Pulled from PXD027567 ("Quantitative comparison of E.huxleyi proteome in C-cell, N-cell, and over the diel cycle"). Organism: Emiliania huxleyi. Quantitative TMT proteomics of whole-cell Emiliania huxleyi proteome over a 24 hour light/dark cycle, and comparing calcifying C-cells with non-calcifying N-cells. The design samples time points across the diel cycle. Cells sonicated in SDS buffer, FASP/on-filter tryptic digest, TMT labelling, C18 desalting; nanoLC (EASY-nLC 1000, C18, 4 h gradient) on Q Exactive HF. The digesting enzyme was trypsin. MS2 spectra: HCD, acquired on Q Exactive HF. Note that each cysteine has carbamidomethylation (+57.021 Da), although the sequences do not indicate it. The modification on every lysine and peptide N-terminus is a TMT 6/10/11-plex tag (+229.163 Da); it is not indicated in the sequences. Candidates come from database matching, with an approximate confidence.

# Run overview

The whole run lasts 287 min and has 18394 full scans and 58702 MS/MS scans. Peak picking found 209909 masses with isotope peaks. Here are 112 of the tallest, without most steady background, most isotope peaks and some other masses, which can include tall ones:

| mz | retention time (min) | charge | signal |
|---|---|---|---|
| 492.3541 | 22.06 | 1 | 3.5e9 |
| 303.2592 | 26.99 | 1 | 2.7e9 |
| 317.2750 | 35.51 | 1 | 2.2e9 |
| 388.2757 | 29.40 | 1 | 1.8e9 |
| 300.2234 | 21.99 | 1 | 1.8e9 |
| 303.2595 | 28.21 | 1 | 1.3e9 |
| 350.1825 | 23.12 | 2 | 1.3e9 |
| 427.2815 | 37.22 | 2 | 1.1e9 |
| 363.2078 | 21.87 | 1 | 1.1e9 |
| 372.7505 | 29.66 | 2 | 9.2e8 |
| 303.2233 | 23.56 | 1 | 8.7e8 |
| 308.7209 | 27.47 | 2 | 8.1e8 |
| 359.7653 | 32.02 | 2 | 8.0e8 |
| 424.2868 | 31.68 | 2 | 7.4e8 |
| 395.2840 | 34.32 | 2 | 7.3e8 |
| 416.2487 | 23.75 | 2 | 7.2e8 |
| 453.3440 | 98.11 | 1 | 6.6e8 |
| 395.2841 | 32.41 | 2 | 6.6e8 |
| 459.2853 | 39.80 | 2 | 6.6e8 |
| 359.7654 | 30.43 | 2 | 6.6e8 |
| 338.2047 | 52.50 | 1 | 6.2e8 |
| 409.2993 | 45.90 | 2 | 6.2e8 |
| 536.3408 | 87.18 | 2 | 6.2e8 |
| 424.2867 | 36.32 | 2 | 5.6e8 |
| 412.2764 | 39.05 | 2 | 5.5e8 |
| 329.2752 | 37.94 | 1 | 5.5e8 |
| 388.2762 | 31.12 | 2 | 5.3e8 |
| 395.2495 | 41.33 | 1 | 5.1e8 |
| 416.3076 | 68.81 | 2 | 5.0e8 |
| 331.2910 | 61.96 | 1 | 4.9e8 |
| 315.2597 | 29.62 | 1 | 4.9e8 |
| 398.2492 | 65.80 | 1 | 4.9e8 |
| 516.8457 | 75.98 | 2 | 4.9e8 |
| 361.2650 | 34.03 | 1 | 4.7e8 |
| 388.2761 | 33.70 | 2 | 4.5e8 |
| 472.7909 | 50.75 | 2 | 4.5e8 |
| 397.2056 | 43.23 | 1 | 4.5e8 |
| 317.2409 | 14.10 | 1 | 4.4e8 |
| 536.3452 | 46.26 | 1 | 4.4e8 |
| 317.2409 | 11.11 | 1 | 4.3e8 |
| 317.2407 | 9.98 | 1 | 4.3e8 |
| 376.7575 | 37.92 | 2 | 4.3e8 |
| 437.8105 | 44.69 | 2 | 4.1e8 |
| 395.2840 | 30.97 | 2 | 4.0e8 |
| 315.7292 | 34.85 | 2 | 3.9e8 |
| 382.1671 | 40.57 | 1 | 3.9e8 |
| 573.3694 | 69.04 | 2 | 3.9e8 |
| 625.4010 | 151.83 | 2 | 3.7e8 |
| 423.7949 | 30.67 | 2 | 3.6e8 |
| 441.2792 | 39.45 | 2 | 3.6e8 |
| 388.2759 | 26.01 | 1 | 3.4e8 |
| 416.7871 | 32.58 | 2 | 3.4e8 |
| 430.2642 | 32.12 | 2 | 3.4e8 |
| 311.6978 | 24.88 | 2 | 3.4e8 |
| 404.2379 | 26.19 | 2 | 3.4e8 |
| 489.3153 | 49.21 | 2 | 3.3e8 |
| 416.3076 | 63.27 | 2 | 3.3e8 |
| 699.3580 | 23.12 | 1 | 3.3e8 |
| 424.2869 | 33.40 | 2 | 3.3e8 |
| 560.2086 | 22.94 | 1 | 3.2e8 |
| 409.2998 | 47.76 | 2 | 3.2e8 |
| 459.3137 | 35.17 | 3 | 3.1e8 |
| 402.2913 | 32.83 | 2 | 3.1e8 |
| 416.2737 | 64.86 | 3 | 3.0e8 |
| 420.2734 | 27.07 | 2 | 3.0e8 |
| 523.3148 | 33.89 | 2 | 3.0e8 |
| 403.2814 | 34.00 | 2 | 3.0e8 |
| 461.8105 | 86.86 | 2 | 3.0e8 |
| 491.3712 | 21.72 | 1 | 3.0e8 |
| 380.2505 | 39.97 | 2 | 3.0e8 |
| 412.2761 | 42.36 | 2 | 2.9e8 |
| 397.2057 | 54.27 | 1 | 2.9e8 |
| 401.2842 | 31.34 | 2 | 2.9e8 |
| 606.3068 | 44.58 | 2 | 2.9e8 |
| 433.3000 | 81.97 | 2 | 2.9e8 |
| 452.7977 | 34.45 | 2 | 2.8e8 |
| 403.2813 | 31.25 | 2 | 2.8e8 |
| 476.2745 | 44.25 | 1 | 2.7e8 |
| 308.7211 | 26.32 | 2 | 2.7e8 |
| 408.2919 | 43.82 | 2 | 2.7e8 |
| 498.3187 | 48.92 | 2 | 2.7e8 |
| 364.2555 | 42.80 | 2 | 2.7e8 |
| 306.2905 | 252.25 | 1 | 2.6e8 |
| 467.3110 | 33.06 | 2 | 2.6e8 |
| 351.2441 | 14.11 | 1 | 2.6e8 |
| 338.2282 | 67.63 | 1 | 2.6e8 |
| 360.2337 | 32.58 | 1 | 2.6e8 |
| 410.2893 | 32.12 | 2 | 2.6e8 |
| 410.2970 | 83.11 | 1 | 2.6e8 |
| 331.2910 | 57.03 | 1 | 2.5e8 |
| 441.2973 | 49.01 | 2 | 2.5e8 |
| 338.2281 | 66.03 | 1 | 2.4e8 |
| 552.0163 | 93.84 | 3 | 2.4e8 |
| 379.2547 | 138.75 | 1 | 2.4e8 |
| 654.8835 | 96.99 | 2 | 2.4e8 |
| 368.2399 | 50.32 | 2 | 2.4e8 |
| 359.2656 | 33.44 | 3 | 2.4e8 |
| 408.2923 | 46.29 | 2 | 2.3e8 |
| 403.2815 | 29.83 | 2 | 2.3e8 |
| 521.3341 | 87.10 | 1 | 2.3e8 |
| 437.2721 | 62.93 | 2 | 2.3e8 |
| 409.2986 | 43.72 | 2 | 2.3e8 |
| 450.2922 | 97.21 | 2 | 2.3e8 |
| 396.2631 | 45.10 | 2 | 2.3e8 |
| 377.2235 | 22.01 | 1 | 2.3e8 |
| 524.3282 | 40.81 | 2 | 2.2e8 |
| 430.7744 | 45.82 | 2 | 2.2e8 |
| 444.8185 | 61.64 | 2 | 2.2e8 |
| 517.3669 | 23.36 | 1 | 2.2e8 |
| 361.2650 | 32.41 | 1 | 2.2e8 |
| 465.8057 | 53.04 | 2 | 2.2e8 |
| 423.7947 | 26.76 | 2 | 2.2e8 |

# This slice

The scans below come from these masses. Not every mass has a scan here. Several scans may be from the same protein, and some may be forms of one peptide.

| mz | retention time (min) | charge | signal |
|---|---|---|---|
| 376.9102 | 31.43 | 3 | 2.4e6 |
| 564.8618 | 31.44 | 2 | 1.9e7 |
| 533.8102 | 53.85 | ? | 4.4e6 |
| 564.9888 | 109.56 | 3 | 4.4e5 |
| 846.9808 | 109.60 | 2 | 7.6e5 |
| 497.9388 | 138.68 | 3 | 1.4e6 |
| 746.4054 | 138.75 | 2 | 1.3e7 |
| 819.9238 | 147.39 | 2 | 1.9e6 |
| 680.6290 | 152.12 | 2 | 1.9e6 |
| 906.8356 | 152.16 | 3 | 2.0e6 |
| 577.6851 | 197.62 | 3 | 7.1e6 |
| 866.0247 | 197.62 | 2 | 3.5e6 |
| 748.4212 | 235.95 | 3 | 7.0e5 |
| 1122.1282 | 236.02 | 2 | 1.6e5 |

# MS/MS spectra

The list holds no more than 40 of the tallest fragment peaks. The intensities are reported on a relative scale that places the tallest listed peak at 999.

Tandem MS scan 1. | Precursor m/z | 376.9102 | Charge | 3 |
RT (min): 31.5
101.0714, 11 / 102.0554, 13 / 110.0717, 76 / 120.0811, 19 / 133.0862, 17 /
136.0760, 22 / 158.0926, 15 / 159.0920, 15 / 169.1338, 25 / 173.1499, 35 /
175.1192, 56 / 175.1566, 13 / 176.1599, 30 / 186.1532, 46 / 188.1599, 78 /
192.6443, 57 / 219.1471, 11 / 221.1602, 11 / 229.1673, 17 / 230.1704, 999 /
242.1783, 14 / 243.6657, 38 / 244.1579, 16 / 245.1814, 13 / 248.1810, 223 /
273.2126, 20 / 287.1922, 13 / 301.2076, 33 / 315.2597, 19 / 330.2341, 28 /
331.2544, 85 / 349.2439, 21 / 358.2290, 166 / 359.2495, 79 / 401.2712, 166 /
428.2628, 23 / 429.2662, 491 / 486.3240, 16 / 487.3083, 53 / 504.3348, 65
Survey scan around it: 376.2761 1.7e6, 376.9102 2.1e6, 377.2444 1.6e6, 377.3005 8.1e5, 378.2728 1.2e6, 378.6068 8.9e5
Top hit: AGAPVQK
Match probability: 0.85
Next best: another sequence or form (prob. 0.15)
Matched peaks:
mz,ion
504.3348,y2
301.2076,b1
358.2290,b2
429.2662,b3
359.2495,y1-NH3
486.3240,y2-H2O
487.3083,y2-NH3
244.1579,y2-NH3^2
273.2126,a1
330.2341,a2
401.2712,a3
101.0714,imm. Q
230.1704,intact tag

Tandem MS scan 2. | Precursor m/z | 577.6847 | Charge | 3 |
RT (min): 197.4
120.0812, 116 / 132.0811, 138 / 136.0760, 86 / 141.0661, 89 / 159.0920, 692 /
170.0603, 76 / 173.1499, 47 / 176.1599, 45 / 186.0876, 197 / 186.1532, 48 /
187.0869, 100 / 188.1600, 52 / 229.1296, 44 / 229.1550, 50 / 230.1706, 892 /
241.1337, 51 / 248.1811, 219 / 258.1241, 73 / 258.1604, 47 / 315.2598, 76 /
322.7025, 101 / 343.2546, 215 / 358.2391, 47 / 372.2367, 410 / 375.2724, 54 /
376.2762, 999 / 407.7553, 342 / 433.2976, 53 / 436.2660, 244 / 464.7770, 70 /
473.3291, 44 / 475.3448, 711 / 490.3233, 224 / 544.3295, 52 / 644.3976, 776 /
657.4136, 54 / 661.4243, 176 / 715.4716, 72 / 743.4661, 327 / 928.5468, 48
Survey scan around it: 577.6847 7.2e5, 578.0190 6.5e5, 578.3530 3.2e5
Top hit: IFPGVAGGAAWVK
Match probability: 0.99
Matched peaks:
mz,ion
376.2762,y1
475.3448,y2
661.4243,y3
544.3295,y9^2
343.2546,b1
490.3233,b2
644.3976,b4
743.4661,b5
928.5468,b8
322.7025,y3-NH3^2
315.2598,a1
715.4716,a5
186.0876,internal AGG
258.1241,internal AW
120.0812,imm. F
159.0920,imm. W
230.1706,intact tag

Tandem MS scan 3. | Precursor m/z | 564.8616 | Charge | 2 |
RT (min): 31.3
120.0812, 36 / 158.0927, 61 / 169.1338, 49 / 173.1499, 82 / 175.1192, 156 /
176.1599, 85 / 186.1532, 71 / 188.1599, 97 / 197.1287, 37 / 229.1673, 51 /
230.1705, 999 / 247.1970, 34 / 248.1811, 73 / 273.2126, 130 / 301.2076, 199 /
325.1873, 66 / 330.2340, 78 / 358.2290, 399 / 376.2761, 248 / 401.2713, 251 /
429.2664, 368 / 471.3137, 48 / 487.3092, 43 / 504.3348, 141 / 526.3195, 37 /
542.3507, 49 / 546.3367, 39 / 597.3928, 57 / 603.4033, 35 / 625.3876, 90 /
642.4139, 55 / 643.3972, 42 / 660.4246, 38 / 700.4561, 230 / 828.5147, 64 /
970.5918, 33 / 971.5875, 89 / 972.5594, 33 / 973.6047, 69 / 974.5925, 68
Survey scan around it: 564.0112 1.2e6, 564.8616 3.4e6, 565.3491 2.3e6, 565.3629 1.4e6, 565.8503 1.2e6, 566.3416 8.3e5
The same neutral mass as scan 1, at another charge and at about the same time. Shared peaks include that scan's b1, b2, b3 and y2.
Top hit: AGAPVQK
Match probability: 0.99
Matched peaks:
mz,ion
376.2761,y1
504.3348,y2
603.4033,y3
700.4561,y4
828.5147,y6
301.2076,b1
358.2290,b2
429.2664,b3
526.3195,b4
625.3876,b5
487.3092,y2-NH3
273.2126,a1
330.2340,a2
401.2713,a3
597.3928,a5
169.1338,internal PV-CO
197.1287,internal PV
325.1873,internal PVQ
230.1705,intact tag

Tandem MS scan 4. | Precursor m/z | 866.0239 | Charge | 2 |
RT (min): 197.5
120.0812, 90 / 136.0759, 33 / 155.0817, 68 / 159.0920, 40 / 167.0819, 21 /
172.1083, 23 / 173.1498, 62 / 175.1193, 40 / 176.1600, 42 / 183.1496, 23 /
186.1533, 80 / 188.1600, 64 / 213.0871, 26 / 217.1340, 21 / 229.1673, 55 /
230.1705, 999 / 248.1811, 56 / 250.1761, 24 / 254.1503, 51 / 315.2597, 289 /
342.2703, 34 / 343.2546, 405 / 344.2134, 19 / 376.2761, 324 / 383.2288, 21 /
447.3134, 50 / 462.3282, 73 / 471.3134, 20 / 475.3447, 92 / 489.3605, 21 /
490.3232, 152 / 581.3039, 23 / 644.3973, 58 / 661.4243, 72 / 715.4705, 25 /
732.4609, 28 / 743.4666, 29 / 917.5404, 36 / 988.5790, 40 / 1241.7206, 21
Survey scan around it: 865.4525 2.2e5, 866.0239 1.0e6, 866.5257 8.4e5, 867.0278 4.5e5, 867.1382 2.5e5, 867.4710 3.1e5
The same neutral mass as scan 2, at another charge and at about the same time. Shared peaks include scan 2's b1, b2, b4, b5, y1, y2 and y3.
Top hit: IFPGVAGGAAWVK
Match probability: 0.99
Matched peaks:
mz,ion
376.2761,y1
475.3447,y2
661.4243,y3
732.4609,y4
917.5404,y7
988.5790,y8
1241.7206,y11
343.2546,b1
490.3232,b2
644.3973,b4
743.4666,b5
315.2597,a1
462.3282,a2
715.4705,a5
155.0817,internal PG
254.1503,internal PGV
120.0812,imm. F
159.0920,imm. W
230.1705,intact tag

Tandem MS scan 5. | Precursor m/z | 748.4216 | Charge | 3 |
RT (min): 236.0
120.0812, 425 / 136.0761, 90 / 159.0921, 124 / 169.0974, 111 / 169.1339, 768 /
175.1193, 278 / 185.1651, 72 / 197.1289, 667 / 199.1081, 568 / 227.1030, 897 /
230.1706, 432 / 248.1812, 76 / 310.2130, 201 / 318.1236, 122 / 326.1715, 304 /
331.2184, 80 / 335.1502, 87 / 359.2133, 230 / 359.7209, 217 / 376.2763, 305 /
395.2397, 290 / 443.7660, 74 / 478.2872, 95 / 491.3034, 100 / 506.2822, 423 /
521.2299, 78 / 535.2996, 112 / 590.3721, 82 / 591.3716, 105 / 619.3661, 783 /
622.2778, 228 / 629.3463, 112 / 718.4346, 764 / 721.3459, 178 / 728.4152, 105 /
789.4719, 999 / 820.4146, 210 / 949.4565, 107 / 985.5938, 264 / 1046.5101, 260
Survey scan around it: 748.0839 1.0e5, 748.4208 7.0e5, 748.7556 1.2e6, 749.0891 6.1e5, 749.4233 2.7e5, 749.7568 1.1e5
Top hit: EFIVAPVLVPEVVTWCR
Match probability: 0.99
Matched peaks:
mz,ion
175.1193,y1
335.1502,y2
521.2299,y3
622.2778,y4
721.3459,y5
820.4146,y6
949.4565,y7
1046.5101,y8
359.2133,b1
506.2822,b2
619.3661,b3
718.4346,b4
789.4719,b5
985.5938,b7
318.1236,y2-NH3
331.2184,a1
478.2872,a2
591.3716,a3
169.0974,internal AP
169.1339,internal PV-CO
197.1289,internal PV
199.1081,internal PE-CO
227.1030,internal PE
310.2130,internal PVL
326.1715,internal VPE
120.0812,imm. F
159.0921,imm. W
230.1706,intact tag

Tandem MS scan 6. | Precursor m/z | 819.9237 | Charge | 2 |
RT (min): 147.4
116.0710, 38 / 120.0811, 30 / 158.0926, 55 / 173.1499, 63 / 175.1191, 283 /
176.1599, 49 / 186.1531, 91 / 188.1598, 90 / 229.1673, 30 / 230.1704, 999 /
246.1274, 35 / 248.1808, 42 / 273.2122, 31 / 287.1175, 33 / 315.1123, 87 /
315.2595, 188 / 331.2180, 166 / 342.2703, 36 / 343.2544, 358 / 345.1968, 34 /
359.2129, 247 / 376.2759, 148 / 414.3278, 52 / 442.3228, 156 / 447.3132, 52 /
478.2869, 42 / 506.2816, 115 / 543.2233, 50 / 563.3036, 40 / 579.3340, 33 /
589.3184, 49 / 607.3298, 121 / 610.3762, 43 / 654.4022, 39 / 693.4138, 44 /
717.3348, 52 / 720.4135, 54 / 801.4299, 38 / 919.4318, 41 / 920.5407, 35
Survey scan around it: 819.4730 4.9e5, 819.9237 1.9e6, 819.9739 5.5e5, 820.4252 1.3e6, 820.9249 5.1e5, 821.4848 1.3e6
Top hit: EFTLTTPGCLDR
Match probability: 0.99
Matched peaks:
mz,ion
175.1191,y1
717.3348,y6
919.4318,y8
359.2129,b1
506.2816,b2
607.3298,b3
720.4135,b4
158.0926,y1-NH3
589.3184,b3-H2O
331.2180,a1
478.2869,a2
579.3340,a3
315.1123,internal PGC
543.2233,internal PGCLD
120.0811,imm. F
230.1704,intact tag

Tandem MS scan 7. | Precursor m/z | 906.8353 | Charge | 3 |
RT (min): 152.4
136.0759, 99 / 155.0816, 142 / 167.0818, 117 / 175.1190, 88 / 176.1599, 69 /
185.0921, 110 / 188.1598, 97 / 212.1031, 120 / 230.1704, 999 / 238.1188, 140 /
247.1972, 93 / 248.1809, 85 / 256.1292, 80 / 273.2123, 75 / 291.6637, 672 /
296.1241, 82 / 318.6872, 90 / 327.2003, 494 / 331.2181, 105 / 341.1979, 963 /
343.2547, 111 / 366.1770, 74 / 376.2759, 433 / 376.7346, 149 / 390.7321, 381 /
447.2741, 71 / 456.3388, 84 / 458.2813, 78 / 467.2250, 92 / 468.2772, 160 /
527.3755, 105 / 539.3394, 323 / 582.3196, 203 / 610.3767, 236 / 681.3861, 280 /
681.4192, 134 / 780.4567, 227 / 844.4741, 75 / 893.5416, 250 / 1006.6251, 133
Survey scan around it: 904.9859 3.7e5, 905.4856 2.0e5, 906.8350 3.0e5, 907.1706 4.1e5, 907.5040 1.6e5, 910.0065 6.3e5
Top hit: THNVVIIPGTQTPSEAYAAYK
Match probability: 0.99
Matched peaks:
mz,ion
376.2759,y1
539.3394,y2
610.3767,y3
681.4192,y4
844.4741,y5
331.2181,b1
468.2772,b2
582.3196,b3
291.6637,b3^2
681.3861,b4
341.1979,b4^2
780.4567,b5
390.7321,b5^2
893.5416,b6
447.2741,b6^2
1006.6251,b7
155.0816,internal PG
167.0818,internal PS-H2O
185.0921,internal PS
238.1188,internal PGT-H2O
256.1292,internal PGT
136.0759,imm. Y
230.1704,intact tag

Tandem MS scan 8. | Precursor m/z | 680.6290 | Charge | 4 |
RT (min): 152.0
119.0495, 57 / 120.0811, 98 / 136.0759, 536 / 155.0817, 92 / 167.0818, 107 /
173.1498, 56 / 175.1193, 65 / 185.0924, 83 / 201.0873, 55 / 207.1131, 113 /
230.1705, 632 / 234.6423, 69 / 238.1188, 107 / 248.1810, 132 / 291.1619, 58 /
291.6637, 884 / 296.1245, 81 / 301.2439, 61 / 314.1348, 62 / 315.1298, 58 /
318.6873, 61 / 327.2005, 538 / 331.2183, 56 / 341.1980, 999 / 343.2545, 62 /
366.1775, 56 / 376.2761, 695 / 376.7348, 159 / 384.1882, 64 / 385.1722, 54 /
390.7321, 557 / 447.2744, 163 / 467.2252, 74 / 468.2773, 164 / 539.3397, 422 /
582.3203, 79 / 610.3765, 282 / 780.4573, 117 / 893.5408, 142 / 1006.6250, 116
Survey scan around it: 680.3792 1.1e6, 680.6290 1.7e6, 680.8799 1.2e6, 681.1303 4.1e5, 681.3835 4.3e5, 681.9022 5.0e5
Top hit: THNVVIIPGTQTPSEAYAAYK as its M+1 isotope
Match probability: 0.99
Matched peaks:
mz,ion
376.2761,y1
539.3397,y2
610.3765,y3
331.2183,b1
468.2773,b2
234.6423,b2^2
582.3203,b3
291.6637,b3^2
341.1980,b4^2
780.4573,b5
390.7321,b5^2
893.5408,b6
447.2744,b6^2
1006.6250,b7
155.0817,internal PG
167.0818,internal PS-H2O
185.0924,internal PS
201.0873,internal EA
296.1245,internal PSE-H2O
314.1348,internal PSE
384.1882,internal PGTQ
385.1722,internal PSEA
136.0759,imm. Y
230.1705,intact tag

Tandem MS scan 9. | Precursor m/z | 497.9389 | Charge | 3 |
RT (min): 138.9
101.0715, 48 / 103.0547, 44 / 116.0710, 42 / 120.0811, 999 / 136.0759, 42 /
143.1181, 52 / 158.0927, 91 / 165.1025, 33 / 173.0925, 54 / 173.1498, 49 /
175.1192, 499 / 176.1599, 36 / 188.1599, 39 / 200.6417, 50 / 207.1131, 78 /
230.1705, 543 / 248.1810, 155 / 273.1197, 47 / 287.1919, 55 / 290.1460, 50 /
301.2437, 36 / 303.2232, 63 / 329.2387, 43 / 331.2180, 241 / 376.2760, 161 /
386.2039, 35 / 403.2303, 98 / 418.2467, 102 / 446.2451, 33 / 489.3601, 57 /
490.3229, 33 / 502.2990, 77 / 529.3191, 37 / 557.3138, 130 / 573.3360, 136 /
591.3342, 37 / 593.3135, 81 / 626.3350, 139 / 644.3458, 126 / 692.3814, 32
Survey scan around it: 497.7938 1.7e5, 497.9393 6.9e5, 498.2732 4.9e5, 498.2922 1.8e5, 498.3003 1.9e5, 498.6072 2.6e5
Top hit: TPESFQAVLDR
Match probability: 0.99
Matched peaks:
mz,ion
175.1192,y1
290.1460,y2
403.2303,y3
502.2990,y4
573.3360,y5
331.2180,b1
557.3138,b3
644.3458,b4
158.0927,y1-NH3
273.1197,y2-NH3
386.2039,y3-NH3
626.3350,b4-H2O
303.2232,a1
529.3191,a3
101.0715,imm. Q
120.0811,imm. F
230.1705,intact tag

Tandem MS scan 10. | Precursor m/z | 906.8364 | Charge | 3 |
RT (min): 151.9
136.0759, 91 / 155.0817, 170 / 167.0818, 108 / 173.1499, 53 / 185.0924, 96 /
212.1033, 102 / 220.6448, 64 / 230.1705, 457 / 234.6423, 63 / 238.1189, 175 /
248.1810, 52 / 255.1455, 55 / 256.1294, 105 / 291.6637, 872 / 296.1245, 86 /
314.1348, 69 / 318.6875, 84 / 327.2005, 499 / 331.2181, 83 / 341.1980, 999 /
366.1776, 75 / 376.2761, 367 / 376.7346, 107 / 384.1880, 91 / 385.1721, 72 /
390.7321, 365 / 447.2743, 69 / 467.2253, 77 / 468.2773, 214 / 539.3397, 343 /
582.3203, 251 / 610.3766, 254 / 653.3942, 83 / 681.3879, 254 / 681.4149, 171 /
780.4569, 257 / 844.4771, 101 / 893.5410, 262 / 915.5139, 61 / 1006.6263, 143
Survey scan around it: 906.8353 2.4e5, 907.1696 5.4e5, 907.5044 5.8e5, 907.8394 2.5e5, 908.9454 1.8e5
The same precursor as scan 7. The peaks in common include scan 7's b6, b6^2, b7, y1, y2, y3, y4 and y5.
Top hit: THNVVIIPGTQTPSEAYAAYK
Match probability: 0.99
Matched peaks:
mz,ion
376.2761,y1
539.3397,y2
610.3766,y3
681.4149,y4
844.4771,y5
915.5139,y6
331.2181,b1
468.2773,b2
234.6423,b2^2
582.3203,b3
291.6637,b3^2
681.3879,b4
341.1980,b4^2
780.4569,b5
390.7321,b5^2
893.5410,b6
447.2743,b6^2
1006.6263,b7
653.3942,a4
155.0817,internal PG
167.0818,internal PS-H2O
185.0924,internal PS
238.1189,internal PGT-H2O
256.1294,internal PGT
296.1245,internal PSE-H2O
314.1348,internal PSE
384.1880,internal PGTQ
385.1721,internal PSEA
136.0759,imm. Y
230.1705,intact tag

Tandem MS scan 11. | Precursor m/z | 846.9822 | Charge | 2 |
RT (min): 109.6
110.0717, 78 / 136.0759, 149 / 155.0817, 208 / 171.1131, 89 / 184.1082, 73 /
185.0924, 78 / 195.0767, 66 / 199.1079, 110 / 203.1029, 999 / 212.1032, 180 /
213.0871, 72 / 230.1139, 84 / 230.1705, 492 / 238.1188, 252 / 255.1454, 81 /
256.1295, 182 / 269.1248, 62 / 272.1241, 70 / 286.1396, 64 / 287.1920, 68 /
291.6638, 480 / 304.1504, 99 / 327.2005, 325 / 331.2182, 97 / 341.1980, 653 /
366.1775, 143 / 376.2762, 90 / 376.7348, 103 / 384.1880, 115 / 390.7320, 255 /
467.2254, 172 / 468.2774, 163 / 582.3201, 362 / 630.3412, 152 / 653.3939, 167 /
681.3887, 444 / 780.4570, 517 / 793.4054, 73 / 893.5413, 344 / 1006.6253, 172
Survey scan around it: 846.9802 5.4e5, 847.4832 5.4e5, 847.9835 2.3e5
Against scan 7, this peptide measures about 1025.53 Da lighter. The peaks in common include that scan's b1, b2, b3, b4, b5, b6 and b7.
Top hit: THNVVIIPGTQTPS
Match probability: 0.99
Matched peaks:
mz,ion
203.1029,y2
304.1504,y3
331.2182,b1
468.2774,b2
582.3201,b3
681.3887,b4
780.4570,b5
893.5413,b6
1006.6253,b7
185.0924,y2-H2O
286.1396,y3-H2O
653.3939,a4
155.0817,internal PG
171.1131,internal TP-CO
199.1079,internal TP
212.1032,internal TQ-H2O
230.1139,internal TQ
238.1188,internal PGT-H2O
256.1295,internal PGT
384.1880,internal PGTQ
110.0717,imm. H
230.1705,intact tag

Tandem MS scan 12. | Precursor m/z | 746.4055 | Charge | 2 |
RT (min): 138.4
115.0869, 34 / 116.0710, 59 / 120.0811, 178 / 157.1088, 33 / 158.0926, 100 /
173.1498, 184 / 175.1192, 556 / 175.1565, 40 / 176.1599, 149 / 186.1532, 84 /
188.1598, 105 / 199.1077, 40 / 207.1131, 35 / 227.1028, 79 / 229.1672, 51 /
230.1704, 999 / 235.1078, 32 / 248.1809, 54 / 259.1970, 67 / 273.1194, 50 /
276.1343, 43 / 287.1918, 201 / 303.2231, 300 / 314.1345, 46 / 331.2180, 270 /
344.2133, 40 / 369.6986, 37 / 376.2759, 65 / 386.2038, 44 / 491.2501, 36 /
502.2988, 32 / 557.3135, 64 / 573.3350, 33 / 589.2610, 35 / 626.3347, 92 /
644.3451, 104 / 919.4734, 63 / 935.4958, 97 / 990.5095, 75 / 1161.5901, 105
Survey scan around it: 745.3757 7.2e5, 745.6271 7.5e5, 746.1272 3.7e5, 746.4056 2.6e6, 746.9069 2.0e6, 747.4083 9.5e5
Same neutral mass as scan 9, in a different charge state. Shared peaks include scan 9's b1, b3, b4, y1, y4 and y5.
Top hit: TPESFQAVLDR
Match probability: 0.99
Matched peaks:
mz,ion
175.1192,y1
502.2988,y4
573.3350,y5
935.4958,y8
1161.5901,y10
331.2180,b1
557.3135,b3
644.3451,b4
919.4734,b6
990.5095,b7
157.1088,y1-H2O
158.0926,y1-NH3
273.1194,y2-NH3
386.2038,y3-NH3
626.3347,b4-H2O
303.2231,a1
199.1077,internal PE-CO
207.1131,internal SF-CO
227.1028,internal PE
235.1078,internal SF
276.1343,internal FQ
314.1345,internal PES
589.2610,internal PESFQ
120.0811,imm. F
230.1704,intact tag

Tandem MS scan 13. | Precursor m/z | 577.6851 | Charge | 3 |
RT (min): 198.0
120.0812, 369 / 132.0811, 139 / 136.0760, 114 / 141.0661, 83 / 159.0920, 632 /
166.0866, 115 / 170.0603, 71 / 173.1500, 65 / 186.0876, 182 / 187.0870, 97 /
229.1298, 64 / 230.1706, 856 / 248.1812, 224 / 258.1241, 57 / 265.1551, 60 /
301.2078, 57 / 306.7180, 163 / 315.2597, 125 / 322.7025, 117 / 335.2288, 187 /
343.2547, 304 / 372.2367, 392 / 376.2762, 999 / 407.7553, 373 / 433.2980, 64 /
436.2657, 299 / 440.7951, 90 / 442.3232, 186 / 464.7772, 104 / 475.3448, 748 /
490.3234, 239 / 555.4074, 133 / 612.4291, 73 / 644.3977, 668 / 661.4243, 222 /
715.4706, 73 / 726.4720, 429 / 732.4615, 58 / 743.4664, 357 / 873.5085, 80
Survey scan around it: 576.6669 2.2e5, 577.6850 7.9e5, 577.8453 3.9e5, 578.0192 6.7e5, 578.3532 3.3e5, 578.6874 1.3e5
The same neutral mass as scan 4, in a different charge state and at about the same time. Shared peaks include scan 4's b1, b2, b4, b5, y1, y2, y3 and y4.
Top hit: IFPGVAGGAAWVK
Match probability: 0.99
Matched peaks:
mz,ion
376.2762,y1
475.3448,y2
661.4243,y3
732.4615,y4
343.2547,b1
490.3234,b2
644.3977,b4
743.4664,b5
322.7025,y3-NH3^2
315.2597,a1
715.4706,a5
186.0876,internal AGG
258.1241,internal AW
120.0812,imm. F
159.0920,imm. W
230.1706,intact tag

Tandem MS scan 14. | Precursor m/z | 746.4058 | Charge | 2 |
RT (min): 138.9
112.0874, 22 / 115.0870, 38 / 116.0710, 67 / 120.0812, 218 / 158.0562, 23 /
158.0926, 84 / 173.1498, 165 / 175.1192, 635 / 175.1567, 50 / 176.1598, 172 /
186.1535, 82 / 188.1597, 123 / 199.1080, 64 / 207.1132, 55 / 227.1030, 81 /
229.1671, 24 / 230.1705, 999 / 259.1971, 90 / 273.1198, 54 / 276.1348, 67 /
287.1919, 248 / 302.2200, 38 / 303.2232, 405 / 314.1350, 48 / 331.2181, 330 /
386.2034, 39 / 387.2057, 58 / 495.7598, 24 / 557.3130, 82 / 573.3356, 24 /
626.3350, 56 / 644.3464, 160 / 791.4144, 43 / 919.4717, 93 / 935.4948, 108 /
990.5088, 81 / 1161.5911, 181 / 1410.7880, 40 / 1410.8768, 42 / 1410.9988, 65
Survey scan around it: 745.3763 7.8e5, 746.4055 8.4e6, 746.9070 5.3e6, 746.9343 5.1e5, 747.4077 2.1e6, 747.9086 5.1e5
Same precursor as scan 12. Recurring here: that scan's b3, b4, b6, b7, y1, y5, y8 and y10.
Top hit: TPESFQAVLDR
Match probability: 0.99
Matched peaks:
mz,ion
175.1192,y1
573.3356,y5
935.4948,y8
1161.5911,y10
331.2181,b1
557.3130,b3
644.3464,b4
791.4144,b5
919.4717,b6
990.5088,b7
158.0926,y1-NH3
273.1198,y2-NH3
386.2034,y3-NH3
626.3350,b4-H2O
303.2232,a1
199.1080,internal PE-CO
227.1030,internal PE
276.1348,internal FQ
314.1350,internal PES
112.0874,imm. R-NH3
120.0812,imm. F
230.1705,intact tag

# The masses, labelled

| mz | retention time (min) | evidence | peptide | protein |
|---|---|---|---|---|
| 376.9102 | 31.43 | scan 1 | AGAPVQK | 2-dehydro-3-deoxyphosphogluconate aldolase (R1ELP3) |
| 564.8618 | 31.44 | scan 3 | AGAPVQK | 2-dehydro-3-deoxyphosphogluconate aldolase (R1ELP3) |
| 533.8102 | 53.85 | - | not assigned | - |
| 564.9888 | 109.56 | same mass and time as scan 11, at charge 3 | THNVVIIPGTQTPS | 2-dehydro-3-deoxyphosphogluconate aldolase (R1ELP3) |
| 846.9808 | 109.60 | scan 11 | THNVVIIPGTQTPS | 2-dehydro-3-deoxyphosphogluconate aldolase (R1ELP3) |
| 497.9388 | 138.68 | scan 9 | TPESFQAVLDR | 2-dehydro-3-deoxyphosphogluconate aldolase (R1ELP3) |
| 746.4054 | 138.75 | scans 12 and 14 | TPESFQAVLDR | 2-dehydro-3-deoxyphosphogluconate aldolase (R1ELP3) |
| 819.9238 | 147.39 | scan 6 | EFTLTTPGCLDR | 2-dehydro-3-deoxyphosphogluconate aldolase (R1ELP3) |
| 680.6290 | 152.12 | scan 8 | THNVVIIPGTQTPSEAYAAYK as its M+1 isotope | 2-dehydro-3-deoxyphosphogluconate aldolase (R1ELP3) |
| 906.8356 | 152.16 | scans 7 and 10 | THNVVIIPGTQTPSEAYAAYK | 2-dehydro-3-deoxyphosphogluconate aldolase (R1ELP3) |
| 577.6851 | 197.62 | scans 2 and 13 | IFPGVAGGAAWVK | 2-dehydro-3-deoxyphosphogluconate aldolase (R1ELP3) |
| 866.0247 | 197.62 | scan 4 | IFPGVAGGAAWVK | 2-dehydro-3-deoxyphosphogluconate aldolase (R1ELP3) |
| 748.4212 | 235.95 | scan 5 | EFIVAPVLVPEVVTWCR | 2-dehydro-3-deoxyphosphogluconate aldolase (R1ELP3) |
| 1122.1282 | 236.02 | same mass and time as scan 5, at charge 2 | EFIVAPVLVPEVVTWCR | 2-dehydro-3-deoxyphosphogluconate aldolase (R1ELP3) |

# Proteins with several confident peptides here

- Scans 1, 2, 3, 4, 5, 6, 7, 8, 9, 10, 11, 12, 13 and 14: 7 peptides of 2-dehydro-3-deoxyphosphogluconate aldolase (EMIHUDRAFT_435466, R1ELP3). These scans cover residues 9-19, 53-64 and 102-159 of its 227 residues.